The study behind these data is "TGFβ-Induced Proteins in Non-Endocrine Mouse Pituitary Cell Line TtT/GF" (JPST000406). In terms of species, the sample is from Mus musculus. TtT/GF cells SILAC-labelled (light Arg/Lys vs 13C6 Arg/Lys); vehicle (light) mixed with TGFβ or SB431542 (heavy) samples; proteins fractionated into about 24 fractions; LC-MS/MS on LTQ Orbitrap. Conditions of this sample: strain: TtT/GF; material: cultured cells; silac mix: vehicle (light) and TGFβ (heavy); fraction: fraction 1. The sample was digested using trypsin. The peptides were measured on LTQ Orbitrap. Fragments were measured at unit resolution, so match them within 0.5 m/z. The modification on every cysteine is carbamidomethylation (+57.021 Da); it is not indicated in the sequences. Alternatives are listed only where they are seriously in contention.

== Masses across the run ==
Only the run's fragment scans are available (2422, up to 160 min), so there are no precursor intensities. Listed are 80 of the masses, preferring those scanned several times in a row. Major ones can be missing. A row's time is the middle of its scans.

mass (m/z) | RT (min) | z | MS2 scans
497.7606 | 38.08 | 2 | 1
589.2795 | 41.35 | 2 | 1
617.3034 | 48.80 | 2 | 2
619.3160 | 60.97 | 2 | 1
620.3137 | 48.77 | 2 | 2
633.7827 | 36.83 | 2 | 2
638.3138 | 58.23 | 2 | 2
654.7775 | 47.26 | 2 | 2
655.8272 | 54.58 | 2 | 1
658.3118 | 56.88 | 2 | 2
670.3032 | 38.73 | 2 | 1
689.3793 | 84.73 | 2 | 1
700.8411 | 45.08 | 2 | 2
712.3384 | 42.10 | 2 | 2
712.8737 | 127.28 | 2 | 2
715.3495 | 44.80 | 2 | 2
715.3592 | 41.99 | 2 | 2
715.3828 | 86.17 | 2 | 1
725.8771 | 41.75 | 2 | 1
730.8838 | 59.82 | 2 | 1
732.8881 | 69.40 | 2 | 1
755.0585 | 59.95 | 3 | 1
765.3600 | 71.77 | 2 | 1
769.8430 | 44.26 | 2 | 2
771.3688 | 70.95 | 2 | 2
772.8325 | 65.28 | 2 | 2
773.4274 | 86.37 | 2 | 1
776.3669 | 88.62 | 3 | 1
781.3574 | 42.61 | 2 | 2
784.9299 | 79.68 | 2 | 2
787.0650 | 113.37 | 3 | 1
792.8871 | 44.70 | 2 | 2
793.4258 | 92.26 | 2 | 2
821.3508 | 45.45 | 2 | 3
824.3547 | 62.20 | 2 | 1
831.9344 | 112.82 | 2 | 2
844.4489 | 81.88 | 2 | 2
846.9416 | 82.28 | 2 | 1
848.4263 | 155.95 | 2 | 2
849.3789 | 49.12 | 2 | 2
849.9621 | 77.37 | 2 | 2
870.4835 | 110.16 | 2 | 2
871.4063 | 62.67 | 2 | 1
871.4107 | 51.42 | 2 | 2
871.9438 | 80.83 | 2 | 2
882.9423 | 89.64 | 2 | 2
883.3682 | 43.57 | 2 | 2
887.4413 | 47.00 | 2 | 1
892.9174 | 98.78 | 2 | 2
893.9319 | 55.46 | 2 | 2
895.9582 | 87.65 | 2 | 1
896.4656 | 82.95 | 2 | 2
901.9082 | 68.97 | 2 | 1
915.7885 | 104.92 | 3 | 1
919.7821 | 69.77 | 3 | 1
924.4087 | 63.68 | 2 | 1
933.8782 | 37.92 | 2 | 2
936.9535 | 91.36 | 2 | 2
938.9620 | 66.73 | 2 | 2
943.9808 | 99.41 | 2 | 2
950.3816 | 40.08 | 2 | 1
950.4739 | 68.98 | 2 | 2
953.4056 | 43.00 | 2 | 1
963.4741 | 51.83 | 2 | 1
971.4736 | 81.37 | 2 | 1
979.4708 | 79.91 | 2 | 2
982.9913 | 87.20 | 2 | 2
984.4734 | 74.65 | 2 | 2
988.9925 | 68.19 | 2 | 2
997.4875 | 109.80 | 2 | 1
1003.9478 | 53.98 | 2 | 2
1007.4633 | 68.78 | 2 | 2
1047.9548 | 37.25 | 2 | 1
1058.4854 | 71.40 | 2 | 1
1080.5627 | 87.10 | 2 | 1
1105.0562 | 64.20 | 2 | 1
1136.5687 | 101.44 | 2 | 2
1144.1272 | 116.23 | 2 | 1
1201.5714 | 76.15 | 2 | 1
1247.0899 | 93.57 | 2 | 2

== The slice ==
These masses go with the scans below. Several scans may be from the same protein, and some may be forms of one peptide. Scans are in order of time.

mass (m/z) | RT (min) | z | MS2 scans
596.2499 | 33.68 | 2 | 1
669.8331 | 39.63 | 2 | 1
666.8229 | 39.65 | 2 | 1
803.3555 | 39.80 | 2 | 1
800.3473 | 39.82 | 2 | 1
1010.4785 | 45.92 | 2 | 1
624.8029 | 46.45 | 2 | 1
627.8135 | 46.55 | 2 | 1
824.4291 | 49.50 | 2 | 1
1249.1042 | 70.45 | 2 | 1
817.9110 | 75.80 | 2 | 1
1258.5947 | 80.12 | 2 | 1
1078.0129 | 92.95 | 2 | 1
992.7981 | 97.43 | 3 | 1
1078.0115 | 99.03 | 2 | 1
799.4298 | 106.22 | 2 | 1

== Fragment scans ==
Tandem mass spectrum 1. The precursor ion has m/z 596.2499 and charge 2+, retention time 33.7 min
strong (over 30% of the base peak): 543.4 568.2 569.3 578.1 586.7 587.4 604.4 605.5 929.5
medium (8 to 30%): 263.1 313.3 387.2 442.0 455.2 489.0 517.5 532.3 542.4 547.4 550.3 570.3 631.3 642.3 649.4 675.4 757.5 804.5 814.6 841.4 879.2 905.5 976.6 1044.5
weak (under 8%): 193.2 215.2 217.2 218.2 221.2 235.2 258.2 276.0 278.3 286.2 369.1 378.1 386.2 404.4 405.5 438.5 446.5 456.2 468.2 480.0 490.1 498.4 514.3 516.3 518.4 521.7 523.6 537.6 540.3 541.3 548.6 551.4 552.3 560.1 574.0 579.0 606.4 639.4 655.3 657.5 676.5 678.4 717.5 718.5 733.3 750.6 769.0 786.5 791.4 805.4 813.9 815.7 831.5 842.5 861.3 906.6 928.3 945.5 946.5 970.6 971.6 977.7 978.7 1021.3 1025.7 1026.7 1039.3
Candidate sequences: {"FDDGDVTECK[+6.0201]": "high, 99%"}
Protein: Ubiquitin carboxyl-terminal hydrolase 9X (Usp9x, P70398) (or a close relative)
Ion assignments: 313.3 (y2); 543.4 (y4); 642.3 (y5); 757.5 (y6); 814.6 (y7); 929.5 (y8); 1044.5 (y9); 263.1 (b2); 378.1 (b3); 550.3 (b5); 649.4 (b6); 750.6 (b7); 879.2 (b8); 532.3 (b5-H2O); 631.3 (b6-H2O); 235.2 (a2); 587.4 (prec-H2O 2+); 551.4 (b5 iso1); 815.7 (y7 iso1)

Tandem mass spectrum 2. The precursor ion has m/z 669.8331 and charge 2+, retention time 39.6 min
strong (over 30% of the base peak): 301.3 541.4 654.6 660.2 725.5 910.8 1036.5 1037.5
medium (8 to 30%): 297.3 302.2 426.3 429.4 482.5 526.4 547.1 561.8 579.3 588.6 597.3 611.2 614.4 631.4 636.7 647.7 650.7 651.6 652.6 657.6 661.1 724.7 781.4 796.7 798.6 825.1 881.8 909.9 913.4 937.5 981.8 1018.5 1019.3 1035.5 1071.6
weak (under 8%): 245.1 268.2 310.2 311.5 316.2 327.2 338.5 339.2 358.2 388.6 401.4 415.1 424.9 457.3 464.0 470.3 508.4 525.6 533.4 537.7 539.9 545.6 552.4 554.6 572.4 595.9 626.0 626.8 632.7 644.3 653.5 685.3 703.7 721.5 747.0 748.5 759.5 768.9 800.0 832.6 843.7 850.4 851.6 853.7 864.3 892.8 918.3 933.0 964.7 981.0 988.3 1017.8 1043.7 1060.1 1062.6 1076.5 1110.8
Candidate sequences: {"LDEANAALDSASR[+6.0201]": "high, 99%"}
Protein: Thyroid hormone receptor interactor 11 (Trip11, B2RY51)
Ion assignments: 268.2 (y2); 339.2 (y3); 426.3 (y4); 541.4 (y5); 654.6 (y6); 725.5 (y7); 796.7 (y8); 910.8 (y9); 981.8 (y10); 1110.8 (y11); 358.2 (b3); 429.4 (b4); 614.4 (b6); 685.3 (b7); 798.6 (b8); 1071.6 (b11); 526.4 (b5-NH3); 597.3 (b6-NH3); 781.4 (b8-NH3); 401.4 (a4)

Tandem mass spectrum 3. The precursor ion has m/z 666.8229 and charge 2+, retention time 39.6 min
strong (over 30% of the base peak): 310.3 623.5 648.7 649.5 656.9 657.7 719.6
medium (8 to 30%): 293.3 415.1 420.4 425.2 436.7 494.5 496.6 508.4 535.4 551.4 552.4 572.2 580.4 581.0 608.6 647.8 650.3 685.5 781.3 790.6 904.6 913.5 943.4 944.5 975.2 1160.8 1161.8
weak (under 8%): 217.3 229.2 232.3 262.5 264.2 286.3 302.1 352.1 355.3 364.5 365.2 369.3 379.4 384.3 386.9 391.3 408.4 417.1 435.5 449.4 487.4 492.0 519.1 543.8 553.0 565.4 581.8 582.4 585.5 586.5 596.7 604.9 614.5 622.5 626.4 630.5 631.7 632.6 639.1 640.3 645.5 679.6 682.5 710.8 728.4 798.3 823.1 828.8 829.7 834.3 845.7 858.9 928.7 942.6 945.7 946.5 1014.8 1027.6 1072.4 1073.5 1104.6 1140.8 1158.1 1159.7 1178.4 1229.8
Compared with scan 2, the neutral mass is about 6.02 Da lighter. The peaks in common include that scan's b6 and b7. Moved by the same mass: scan 2's y4 to 420.4, y5 to 535.4, y6 to 648.7, y7 to 719.6, y8 to 790.6.
Candidate sequences: {"LDEANAALDSASR": "high, 99%"}
Protein: Thyroid hormone receptor interactor 11 (Trip11, B2RY51)
Ion assignments: 420.4 (y4); 535.4 (y5); 648.7 (y6); 719.6 (y7); 790.6 (y8); 904.6 (y9); 229.2 (b2); 614.5 (b6); 685.5 (b7); 913.5 (b9); 630.5 (y6-H2O); 586.5 (a6)

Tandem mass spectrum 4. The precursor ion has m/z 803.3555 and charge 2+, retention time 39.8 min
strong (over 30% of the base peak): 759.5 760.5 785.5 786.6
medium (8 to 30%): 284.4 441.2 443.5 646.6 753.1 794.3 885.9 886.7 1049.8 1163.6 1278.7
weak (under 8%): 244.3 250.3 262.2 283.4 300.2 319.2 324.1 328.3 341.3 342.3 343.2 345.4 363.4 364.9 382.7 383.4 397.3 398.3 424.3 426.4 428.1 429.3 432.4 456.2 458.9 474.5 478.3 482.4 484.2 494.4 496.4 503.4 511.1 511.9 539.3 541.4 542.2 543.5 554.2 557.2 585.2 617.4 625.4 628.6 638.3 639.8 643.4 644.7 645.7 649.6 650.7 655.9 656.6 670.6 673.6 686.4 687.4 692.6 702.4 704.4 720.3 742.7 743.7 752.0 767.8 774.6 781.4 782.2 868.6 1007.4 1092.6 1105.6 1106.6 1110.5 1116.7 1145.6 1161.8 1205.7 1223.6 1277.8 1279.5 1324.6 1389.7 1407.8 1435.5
Candidate sequences: {"TPEDGGYTCEITEK[+6.0201]": "high, 99%"}
Protein: Microtubule-associated protein 1B (Map1b, P14873)
Ion assignments: 383.4 (y3); 496.4 (y4); 625.4 (y5); 785.5 (y6); 886.7 (y7); 1049.8 (y8); 1106.6 (y9); 1163.6 (y10); 1278.7 (y11); 1407.8 (y12); 753.1 (y13 2+); 328.3 (b3); 443.5 (b4); 1110.5 (b10); 1223.6 (b11); 1324.6 (b12); 478.3 (y4-H2O); 1145.6 (y10-H2O); 1389.7 (y12-H2O); 482.4 (b5-H2O); 539.3 (b6-H2O); 702.4 (b7-H2O); 1092.6 (b10-H2O); 1205.7 (b11-H2O); 794.3 (prec-H2O 2+)

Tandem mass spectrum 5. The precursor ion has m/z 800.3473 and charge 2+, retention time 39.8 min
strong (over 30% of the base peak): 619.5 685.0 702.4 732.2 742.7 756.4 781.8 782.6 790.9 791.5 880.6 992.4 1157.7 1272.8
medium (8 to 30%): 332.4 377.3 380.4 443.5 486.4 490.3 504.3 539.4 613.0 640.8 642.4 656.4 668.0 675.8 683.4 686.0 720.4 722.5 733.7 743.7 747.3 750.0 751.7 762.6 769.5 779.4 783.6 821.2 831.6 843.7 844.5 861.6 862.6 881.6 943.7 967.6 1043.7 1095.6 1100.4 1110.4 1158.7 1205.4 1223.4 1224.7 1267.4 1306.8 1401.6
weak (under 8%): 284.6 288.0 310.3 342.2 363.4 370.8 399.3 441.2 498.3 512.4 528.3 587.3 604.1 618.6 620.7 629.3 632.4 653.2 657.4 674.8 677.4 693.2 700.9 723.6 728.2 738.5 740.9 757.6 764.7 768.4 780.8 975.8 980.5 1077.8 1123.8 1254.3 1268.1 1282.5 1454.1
Compared with scan 4, the neutral mass is about 6.02 Da lighter. Recurring here: that scan's b4 and b10. Moved by the same mass: scan 4's y3 to 377.3, y4 to 490.3, y5 to 619.5, y6 to 779.4, y7 to 880.6.
Candidate sequences: {"TPEDGGYTCEITEK": "high, 99%"}
Protein: Microtubule-associated protein 1B (Map1b, P14873)
Ion assignments: 377.3 (y3); 490.3 (y4); 619.5 (y5); 779.4 (y6); 880.6 (y7); 1043.7 (y8); 1157.7 (y10); 1272.8 (y11); 1401.6 (y12); 750.0 (y13 2+); 443.5 (b4); 720.4 (b7); 1110.4 (b10); 310.3 (b3-H2O); 539.4 (b6-H2O); 702.4 (b7-H2O); 1306.8 (b12-H2O); 791.5 (prec-H2O 2+); 881.6 (y7 iso1); 1158.7 (y10 iso1)

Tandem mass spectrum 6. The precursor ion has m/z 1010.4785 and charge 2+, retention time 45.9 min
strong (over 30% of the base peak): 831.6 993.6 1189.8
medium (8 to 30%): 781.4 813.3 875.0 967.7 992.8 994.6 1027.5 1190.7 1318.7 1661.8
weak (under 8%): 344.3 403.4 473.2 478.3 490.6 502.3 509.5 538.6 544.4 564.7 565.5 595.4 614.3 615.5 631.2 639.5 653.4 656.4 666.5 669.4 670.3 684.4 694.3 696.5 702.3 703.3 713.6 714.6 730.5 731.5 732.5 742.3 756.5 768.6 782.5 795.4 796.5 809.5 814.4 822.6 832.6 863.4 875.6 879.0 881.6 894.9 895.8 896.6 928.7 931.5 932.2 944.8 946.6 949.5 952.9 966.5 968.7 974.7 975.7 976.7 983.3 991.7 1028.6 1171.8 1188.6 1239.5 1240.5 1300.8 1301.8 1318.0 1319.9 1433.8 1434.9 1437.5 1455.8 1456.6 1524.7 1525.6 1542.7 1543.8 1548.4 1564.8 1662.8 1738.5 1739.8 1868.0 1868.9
Candidate sequences: {"ASLSPMDEPVPDSESPVEK[+6.0201]": "high, 99%"}
Protein: Microtubule-associated protein 1B (Map1b, P14873)
Ion assignments: 478.3 (y4); 565.5 (y5); 781.4 (y7); 993.6 (y9); 1189.8 (y11); 595.4 (y11 2+); 1318.7 (y12); 1433.8 (y13); 1661.8 (y15); 875.0 (y16 2+); 702.3 (b7); 1027.5 (b10); 1455.8 (b14); 1542.7 (b15); 1868.0 (b18); 1300.8 (y12-H2O); 684.4 (b7-H2O); 813.3 (b8-H2O); 831.6 (b8 or y15 2+); 703.3 (b7 iso1); 782.5 (y7 iso1); 814.4 (b8-H2O iso1); 994.6 (y9 iso1); 1028.6 (b10 iso1); 1190.7 (y11 iso1); 1319.9 (y12 iso1); 1434.9 (y13 iso1); 1543.8 (b15 iso1); 1662.8 (y15 iso1); 1868.9 (b18 iso1)

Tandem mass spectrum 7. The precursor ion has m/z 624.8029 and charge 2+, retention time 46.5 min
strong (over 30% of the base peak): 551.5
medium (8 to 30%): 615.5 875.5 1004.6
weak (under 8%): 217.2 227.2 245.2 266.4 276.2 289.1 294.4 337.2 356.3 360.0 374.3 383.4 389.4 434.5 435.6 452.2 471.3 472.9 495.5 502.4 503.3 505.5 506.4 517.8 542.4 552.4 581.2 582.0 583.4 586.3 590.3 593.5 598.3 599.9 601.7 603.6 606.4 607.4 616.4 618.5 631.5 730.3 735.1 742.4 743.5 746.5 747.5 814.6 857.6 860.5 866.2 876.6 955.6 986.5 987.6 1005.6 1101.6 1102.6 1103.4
Candidate sequences: {"FPEEDEILEK": "high, 99%"}
Protein: Eukaryotic translation initiation factor 2 subunit 2 (Eif2s2, Q99L45)
Ion assignments: 389.4 (y3); 502.4 (y4); 746.5 (y6); 875.5 (y7); 1004.6 (y8); 1101.6 (y9); 551.5 (y9 2+); 245.2 (b2); 860.5 (b7); 1102.6 (b9); 986.5 (y8-H2O); 227.2 (b2-H2O); 955.6 (b8-H2O); 615.5 (prec-H2O 2+); 747.5 (y6 iso1); 876.6 (y7 iso1); 987.6 (y8-H2O iso1); 1005.6 (y8 iso1); 1103.4 (b9 iso1)

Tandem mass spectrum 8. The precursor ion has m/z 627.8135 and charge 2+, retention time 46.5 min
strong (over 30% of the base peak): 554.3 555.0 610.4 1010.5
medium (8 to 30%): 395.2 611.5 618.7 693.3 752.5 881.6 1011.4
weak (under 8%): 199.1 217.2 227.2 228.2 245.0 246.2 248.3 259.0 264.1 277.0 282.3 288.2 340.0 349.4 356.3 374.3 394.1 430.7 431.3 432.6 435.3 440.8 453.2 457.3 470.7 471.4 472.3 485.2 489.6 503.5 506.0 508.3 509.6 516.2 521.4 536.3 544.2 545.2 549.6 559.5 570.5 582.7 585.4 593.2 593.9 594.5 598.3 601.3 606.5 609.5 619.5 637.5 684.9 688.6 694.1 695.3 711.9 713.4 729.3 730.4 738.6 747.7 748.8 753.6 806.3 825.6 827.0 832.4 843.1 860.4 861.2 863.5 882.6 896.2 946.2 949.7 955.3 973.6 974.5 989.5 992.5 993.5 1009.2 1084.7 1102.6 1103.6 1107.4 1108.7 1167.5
Against scan 7, the neutral mass is about 6.02 Da heavier. The peaks in common include scan 7's b2 and b7. Shifted by that mass: scan 7's y3 to 395.2, y4 to 508.3, y6 to 752.5, y7 to 881.6, y8 to 1010.5.
Candidate sequences: {"FPEEDEILEK[+6.0201]": "high, 99%"}
Protein: Eukaryotic translation initiation factor 2 subunit 2 (Eif2s2, Q99L45)
Ion assignments: 282.3 (y2); 395.2 (y3); 508.3 (y4); 637.5 (y5); 752.5 (y6); 881.6 (y7); 1010.5 (y8); 554.3 (y9 2+); 245.0 (b2); 374.3 (b3); 860.4 (b7); 973.6 (b8); 863.5 (y7-H2O); 992.5 (y8-H2O); 227.2 (b2-H2O); 356.3 (b3-H2O); 729.3 (b6-H2O); 217.2 (a2); 832.4 (a7); 618.7 (prec-H2O 2+); 730.4 (b6-H2O iso1); 753.6 (y6 iso1); 882.6 (y7 iso1); 974.5 (b8 iso1); 1011.4 (y8 iso1)

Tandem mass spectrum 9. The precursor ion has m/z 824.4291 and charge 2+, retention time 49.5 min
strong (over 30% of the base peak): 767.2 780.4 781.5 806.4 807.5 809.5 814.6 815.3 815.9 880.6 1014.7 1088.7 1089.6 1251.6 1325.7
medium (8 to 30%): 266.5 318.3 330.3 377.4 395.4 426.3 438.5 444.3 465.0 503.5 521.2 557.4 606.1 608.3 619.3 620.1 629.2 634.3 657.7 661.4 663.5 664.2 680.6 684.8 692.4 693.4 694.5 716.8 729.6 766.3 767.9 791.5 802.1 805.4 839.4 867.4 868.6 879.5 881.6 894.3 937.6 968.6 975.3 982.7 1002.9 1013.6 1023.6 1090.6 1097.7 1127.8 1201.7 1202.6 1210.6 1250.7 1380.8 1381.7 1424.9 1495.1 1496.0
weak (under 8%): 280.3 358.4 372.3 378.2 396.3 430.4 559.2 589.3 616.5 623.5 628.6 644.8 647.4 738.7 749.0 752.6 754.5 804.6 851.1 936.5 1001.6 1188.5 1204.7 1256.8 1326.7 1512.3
Candidate sequences: {"DFEELK[+6.0201]AEEIDVAK[+6.0201]": "high, 99%"}
Protein: Microtubule-associated protein 1B (Map1b, P14873)
Ion assignments: 680.6 (y6); 809.5 (y7); 880.6 (y8); 1014.7 (y9); 1127.8 (y10); 1256.8 (y11); 629.2 (y11 2+); 693.4 (y12 2+); 767.2 (y13 2+); 521.2 (b4); 634.3 (b5); 839.4 (b7); 968.6 (b8); 1097.7 (b9); 1210.6 (b10); 1325.7 (b11); 1424.9 (b12); 791.5 (y7-H2O); 616.5 (b5-H2O); 663.5 (b11 2+ or y6-NH3); 815.9 (prec-H2O 2+); 881.6 (y8 iso1); 1326.7 (b11 iso1)

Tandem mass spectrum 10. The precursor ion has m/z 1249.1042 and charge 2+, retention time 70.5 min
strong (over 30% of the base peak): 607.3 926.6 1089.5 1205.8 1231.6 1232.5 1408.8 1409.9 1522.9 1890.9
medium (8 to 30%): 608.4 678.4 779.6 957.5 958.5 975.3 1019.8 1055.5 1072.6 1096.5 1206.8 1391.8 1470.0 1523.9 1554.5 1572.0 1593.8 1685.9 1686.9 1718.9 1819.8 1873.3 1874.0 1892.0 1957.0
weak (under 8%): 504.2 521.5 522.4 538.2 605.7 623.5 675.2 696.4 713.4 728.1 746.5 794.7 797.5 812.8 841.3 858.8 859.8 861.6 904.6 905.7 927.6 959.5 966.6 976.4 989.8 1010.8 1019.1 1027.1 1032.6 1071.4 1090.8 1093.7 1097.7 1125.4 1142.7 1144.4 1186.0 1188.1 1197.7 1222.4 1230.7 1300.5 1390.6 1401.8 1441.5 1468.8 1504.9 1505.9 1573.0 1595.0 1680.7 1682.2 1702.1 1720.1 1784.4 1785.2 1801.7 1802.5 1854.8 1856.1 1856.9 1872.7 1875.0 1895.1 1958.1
Candidate sequences: {"VLVNDGDVYNPNTGIFTAPYDGR": "high, 99%"}
Protein: EMILIN-2 (Emilin2, Q8K482)
Ion assignments: 607.3 (y5); 678.4 (y6); 779.6 (y7); 926.6 (y8); 1096.5 (y10); 1197.7 (y11); 1408.8 (y13); 1522.9 (y14); 1685.9 (y15); 1957.0 (y18); 1093.7 (y20 2+); 713.4 (b7); 975.3 (b9); 1089.5 (b10); 1401.8 (b13); 1572.0 (b15); 1718.9 (b16); 1819.8 (b17); 1890.9 (b18); 1391.8 (y13-NH3); 1504.9 (y14-H2O); 696.4 (b7-NH3); 957.5 (b9-H2O); 958.5 (b9-NH3); 1072.6 (b10-NH3); 1874.0 (b18-NH3); 608.4 (y5 iso1); 927.6 (y8 iso1); 959.5 (b9-NH3 iso1); 976.4 (b9 iso1); 1097.7 (y10 iso1); 1409.9 (y13 iso1); 1505.9 (y14-H2O iso1); 1523.9 (y14 iso1); 1573.0 (b15 iso1); 1686.9 (y15 iso1); 1720.1 (b16 iso1); 1875.0 (b18-NH3 iso1); 1892.0 (b18 iso1); 1958.1 (y18 iso1)

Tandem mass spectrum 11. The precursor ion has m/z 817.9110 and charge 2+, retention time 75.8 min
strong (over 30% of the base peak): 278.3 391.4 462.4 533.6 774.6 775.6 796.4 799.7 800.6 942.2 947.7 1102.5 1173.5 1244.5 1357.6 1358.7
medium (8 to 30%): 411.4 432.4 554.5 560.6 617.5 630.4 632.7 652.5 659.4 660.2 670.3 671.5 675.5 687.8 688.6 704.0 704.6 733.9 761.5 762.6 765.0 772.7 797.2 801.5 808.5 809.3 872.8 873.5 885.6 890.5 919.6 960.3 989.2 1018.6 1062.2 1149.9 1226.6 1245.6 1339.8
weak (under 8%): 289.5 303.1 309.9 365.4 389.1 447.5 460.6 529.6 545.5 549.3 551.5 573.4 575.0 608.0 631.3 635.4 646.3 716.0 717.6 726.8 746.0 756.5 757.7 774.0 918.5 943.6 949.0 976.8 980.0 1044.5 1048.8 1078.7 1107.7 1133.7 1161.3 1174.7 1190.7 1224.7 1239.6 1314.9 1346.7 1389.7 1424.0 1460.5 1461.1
Candidate sequences: {"DLQEMAGDEIAALPR[+6.0201]": "high, 99%"}
Protein: Small ribosomal subunit protein uS14m (Mrps14, Q9CR88)
Ion assignments: 278.3 (y2); 391.4 (y3); 462.4 (y4); 533.6 (y5); 646.3 (y6); 775.6 (y7); 890.5 (y8); 947.7 (y9); 1018.6 (y10); 1149.9 (y11); 704.0 (y13 2+); 617.5 (b5); 688.6 (b6); 1102.5 (b10); 1173.5 (b11); 1244.5 (b12); 1357.6 (b13); 873.5 (y8-NH3); 1389.7 (y13-NH3); 670.3 (b6-H2O); 1226.6 (b12-H2O); 1339.8 (b13-H2O); 809.3 (prec-H2O 2+); 1245.6 (b12 iso1); 1358.7 (b13 iso1)

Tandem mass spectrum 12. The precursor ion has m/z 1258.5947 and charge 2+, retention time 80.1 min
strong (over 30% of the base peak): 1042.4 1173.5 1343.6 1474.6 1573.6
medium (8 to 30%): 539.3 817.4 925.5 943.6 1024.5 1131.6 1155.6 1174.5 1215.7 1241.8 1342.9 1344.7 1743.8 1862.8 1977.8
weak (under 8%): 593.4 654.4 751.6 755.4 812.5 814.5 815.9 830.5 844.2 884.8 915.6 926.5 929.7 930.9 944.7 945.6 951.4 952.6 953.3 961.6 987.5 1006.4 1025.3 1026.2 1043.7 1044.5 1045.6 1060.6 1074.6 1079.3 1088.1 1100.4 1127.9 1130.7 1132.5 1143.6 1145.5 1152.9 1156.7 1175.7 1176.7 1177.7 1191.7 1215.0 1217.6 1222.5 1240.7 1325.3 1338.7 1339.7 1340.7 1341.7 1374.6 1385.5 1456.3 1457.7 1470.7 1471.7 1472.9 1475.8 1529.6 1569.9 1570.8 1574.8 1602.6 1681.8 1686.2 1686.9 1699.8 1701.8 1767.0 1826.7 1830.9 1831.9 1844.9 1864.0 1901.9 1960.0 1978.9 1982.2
Candidate sequences: {"VLECLASGIVMPDGSGIYDPCEK[+6.0201]": "high, 99%"}
Protein: Interleukin enhancer-binding factor 3 (Ilf3, Q9Z1X4)
Ion assignments: 539.3 (y4); 654.4 (y5); 817.4 (y6); 987.5 (y8); 1074.6 (y9); 1131.6 (y10); 1343.6 (y12); 1474.6 (y13); 1573.6 (y14); 1686.9 (y15); 844.2 (y15 2+); 1743.8 (y16); 1830.9 (y17); 1088.1 (y20 2+); 830.5 (b8); 943.6 (b9); 1042.4 (b10); 1173.5 (b11); 1385.5 (b13); 1529.6 (b15); 1699.8 (b17); 1862.8 (b18); 1977.8 (b19); 1457.7 (y13-NH3); 812.5 (b8-H2O); 925.5 (b9-H2O); 1024.5 (b10-H2O); 1155.6 (b11-H2O); 1844.9 (b18-H2O); 1145.5 (a11); 926.5 (b9-H2O iso1); 944.7 (b9 iso1); 1025.3 (b10-H2O iso1); 1132.5 (y10 iso1); 1156.7 (b11-H2O iso1); 1174.5 (b11 iso1); 1344.7 (y12 iso1); 1831.9 (y17 iso1); 1978.9 (b19 iso1)

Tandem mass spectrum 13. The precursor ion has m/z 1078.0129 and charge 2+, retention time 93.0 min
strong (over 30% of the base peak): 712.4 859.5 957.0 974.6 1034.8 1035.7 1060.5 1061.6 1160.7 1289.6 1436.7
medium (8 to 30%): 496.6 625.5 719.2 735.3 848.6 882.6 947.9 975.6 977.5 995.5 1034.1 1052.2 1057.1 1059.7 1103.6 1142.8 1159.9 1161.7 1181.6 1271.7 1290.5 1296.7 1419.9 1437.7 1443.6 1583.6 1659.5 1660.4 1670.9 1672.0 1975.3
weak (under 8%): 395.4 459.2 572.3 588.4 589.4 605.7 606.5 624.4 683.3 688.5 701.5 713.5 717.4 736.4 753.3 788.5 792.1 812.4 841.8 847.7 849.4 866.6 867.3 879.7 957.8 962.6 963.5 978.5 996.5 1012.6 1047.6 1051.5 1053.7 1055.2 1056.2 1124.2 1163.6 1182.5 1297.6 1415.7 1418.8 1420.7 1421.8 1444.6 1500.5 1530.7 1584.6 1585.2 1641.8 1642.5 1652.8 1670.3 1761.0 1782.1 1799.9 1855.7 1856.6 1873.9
Candidate sequences: {"IEIESFFEGEDFSETLTR[+6.0201]": "high, 99%"}
Protein: Endoplasmic reticulum chaperone BiP (Hspa5, P20029)
Ion assignments: 395.4 (y3); 496.6 (y4); 625.5 (y5); 712.4 (y6); 859.5 (y7); 974.6 (y8); 1103.6 (y9); 1160.7 (y10); 1289.6 (y11); 1436.7 (y12); 1583.6 (y13); 1670.9 (y14); 1799.9 (y15); 957.0 (y16 2+); 572.3 (b5); 719.2 (b6); 866.6 (b7); 995.5 (b8); 1181.6 (b10); 1296.7 (b11); 1443.6 (b12); 1530.7 (b13); 1659.5 (b14); 1873.9 (b16); 1271.7 (y11-H2O); 1418.8 (y12-H2O); 1652.8 (y14-H2O); 947.9 (y16-H2O 2+); 701.5 (b6-H2O); 848.6 (b7-H2O); 977.5 (b8-H2O); 1163.6 (b10-H2O); 1641.8 (b14-H2O); 1855.7 (b16-H2O); 1415.7 (a12); 713.5 (y6 iso1); 975.6 (y8 iso1); 978.5 (b8-H2O iso1); 996.5 (b8 iso1); 1161.7 (y10 iso1); 1182.5 (b10 iso1); 1290.5 (y11 iso1); 1297.6 (b11 iso1); 1437.7 (y12 iso1); 1444.6 (b12 iso1); 1584.6 (y13 iso1); 1660.4 (b14 iso1); 1672.0 (y14 iso1); 1856.6 (b16-H2O iso1)

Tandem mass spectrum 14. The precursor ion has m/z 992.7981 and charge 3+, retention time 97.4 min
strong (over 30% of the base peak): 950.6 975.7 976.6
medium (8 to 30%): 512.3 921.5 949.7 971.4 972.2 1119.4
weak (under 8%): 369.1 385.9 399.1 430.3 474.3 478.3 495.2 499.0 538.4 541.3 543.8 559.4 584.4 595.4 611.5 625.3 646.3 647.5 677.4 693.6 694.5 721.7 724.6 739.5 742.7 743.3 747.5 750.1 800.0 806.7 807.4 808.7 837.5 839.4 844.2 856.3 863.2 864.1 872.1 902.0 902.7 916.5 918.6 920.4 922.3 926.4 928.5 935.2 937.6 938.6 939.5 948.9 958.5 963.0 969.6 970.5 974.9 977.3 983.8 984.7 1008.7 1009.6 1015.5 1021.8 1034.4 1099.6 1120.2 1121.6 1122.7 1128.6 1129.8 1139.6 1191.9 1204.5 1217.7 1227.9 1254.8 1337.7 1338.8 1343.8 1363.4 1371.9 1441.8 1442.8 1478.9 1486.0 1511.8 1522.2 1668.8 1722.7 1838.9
Candidate sequences: {"SFVQNYPVVSIEDPFDQDDWGAWQK[+6.0201]": "fairly high, 90%"}
Protein: Alpha-enolase (Eno1, P17182)
Ion assignments: 595.4 (y5); 750.1 (y12 2+); 807.4 (y13 2+); 872.1 (y14 2+); 928.5 (y15 2+); 1119.4 (y19 2+); 739.5 (b6)

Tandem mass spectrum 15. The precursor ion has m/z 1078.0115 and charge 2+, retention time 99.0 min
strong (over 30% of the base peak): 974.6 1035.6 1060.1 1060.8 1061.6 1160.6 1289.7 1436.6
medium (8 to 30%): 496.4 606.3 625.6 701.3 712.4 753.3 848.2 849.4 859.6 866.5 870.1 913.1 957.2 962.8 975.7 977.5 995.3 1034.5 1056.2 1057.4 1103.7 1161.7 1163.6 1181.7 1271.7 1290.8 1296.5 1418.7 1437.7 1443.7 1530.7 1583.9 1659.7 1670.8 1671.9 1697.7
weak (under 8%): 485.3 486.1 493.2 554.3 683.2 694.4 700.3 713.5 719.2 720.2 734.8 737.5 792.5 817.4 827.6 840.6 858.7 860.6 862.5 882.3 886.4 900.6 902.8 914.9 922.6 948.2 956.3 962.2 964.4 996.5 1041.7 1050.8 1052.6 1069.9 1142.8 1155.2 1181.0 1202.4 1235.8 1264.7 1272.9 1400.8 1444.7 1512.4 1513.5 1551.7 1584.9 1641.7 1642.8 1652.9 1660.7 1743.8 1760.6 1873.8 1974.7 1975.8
Same precursor as scan 13, but 6 min later. Shared peaks include scan 13's y8, y9, y10, y11, y12, y13, y14 and y16 2+.
Candidate sequences: {"IEIESFFEGEDFSETLTR[+6.0201]": "high, 99%"}
Protein: Endoplasmic reticulum chaperone BiP (Hspa5, P20029)
Ion assignments: 496.4 (y4); 625.6 (y5); 712.4 (y6); 859.6 (y7); 974.6 (y8); 1103.7 (y9); 1160.6 (y10); 1289.7 (y11); 1436.6 (y12); 1583.9 (y13); 792.5 (y13 2+); 1670.8 (y14); 900.6 (y15 2+); 957.2 (y16 2+); 485.3 (b4); 866.5 (b7); 995.3 (b8); 1052.6 (b9); 1181.7 (b10); 1296.5 (b11); 1443.7 (b12); 1530.7 (b13); 1659.7 (b14); 1873.8 (b16); 694.4 (y6-H2O); 1271.7 (y11-H2O); 1418.7 (y12-H2O); 1652.9 (y14-H2O); 554.3 (b5-H2O); 701.3 (b6-H2O); 977.5 (b8-H2O); 1034.5 (b9-H2O); 1163.6 (b10-H2O); 1641.7 (b14-H2O); 713.5 (y6 iso1); 860.6 (y7 iso1); 975.7 (y8 iso1); 996.5 (b8 iso1); 1161.7 (y10 iso1); 1290.8 (y11 iso1); 1437.7 (y12 iso1); 1444.7 (b12 iso1); 1584.9 (y13 iso1); 1642.8 (b14-H2O iso1); 1660.7 (b14 iso1); 1671.9 (y14 iso1)

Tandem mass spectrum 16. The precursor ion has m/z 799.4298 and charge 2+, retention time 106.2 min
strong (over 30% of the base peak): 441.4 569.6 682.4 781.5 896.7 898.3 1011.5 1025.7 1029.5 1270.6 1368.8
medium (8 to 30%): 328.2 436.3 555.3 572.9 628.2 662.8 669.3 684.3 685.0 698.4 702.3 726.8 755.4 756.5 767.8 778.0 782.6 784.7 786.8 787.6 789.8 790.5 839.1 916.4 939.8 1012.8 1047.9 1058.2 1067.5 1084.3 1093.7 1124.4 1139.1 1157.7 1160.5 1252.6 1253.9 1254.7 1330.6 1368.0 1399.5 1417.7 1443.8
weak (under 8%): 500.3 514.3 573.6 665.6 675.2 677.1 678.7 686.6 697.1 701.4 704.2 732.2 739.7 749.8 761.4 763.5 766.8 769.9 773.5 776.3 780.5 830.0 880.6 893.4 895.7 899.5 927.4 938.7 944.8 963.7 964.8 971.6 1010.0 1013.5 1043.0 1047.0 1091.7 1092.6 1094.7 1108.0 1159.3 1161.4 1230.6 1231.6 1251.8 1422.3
Candidate sequences: {"TQDDIETILQLFR[+6.0201]": "high, 99%"}
Protein: KN motif and ankyrin repeat domain-containing protein 2 (Kank2, Q8BX02)
Ion assignments: 441.4 (y3); 569.6 (y4); 682.4 (y5); 896.7 (y7); 1025.7 (y8); 1253.9 (y10); 1368.8 (y11); 685.0 (y11 2+); 702.3 (b6); 916.4 (b8); 1029.5 (b9); 1157.7 (b10); 1270.6 (b11); 1417.7 (b12); 665.6 (y5-NH3); 555.3 (b5-H2O); 684.3 (b6-H2O); 1011.5 (b9-H2O); 1252.6 (b11-H2O); 328.2 (y2 or b3-NH3); 790.5 (prec-H2O 2+); 1254.7 (y10 iso1)

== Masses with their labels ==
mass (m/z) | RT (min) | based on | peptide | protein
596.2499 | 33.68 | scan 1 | FDDGDVTECK[+6.0201] | Usp9x (or a close relative)
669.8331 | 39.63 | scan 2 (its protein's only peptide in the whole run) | LDEANAALDSASR[+6.0201] | Trip11 (rests on one peptide)
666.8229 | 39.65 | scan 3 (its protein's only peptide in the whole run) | LDEANAALDSASR | Trip11 (rests on one peptide)
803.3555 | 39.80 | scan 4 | TPEDGGYTCEITEK[+6.0201] | Map1b
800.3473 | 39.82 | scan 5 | TPEDGGYTCEITEK | Map1b
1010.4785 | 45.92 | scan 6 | ASLSPMDEPVPDSESPVEK[+6.0201] | Map1b
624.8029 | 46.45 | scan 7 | FPEEDEILEK | Eif2s2
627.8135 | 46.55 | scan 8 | FPEEDEILEK[+6.0201] | Eif2s2
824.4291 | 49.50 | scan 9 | DFEELK[+6.0201]AEEIDVAK[+6.0201] | Map1b
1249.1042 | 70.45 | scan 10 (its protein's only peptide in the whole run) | VLVNDGDVYNPNTGIFTAPYDGR | Emilin2 (rests on one peptide)
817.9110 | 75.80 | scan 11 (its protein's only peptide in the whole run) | DLQEMAGDEIAALPR[+6.0201] | Mrps14 (rests on one peptide)
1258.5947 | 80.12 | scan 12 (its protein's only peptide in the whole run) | VLECLASGIVMPDGSGIYDPCEK[+6.0201] | Ilf3 (rests on one peptide)
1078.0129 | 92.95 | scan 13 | IEIESFFEGEDFSETLTR[+6.0201] | Hspa5
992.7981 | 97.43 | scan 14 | SFVQNYPVVSIEDPFDQDDWGAWQK[+6.0201] | Eno1
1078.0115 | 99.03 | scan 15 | IEIESFFEGEDFSETLTR[+6.0201] | Hspa5
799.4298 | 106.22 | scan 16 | TQDDIETILQLFR[+6.0201] | Kank2

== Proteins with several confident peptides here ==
- Scans 4, 5, 6 and 9: 3 peptides of Microtubule-associated protein 1B (Map1b, P14873). These scans cover residues 836-849, 1370-1388 and 1928-1941 of its 2464 residues.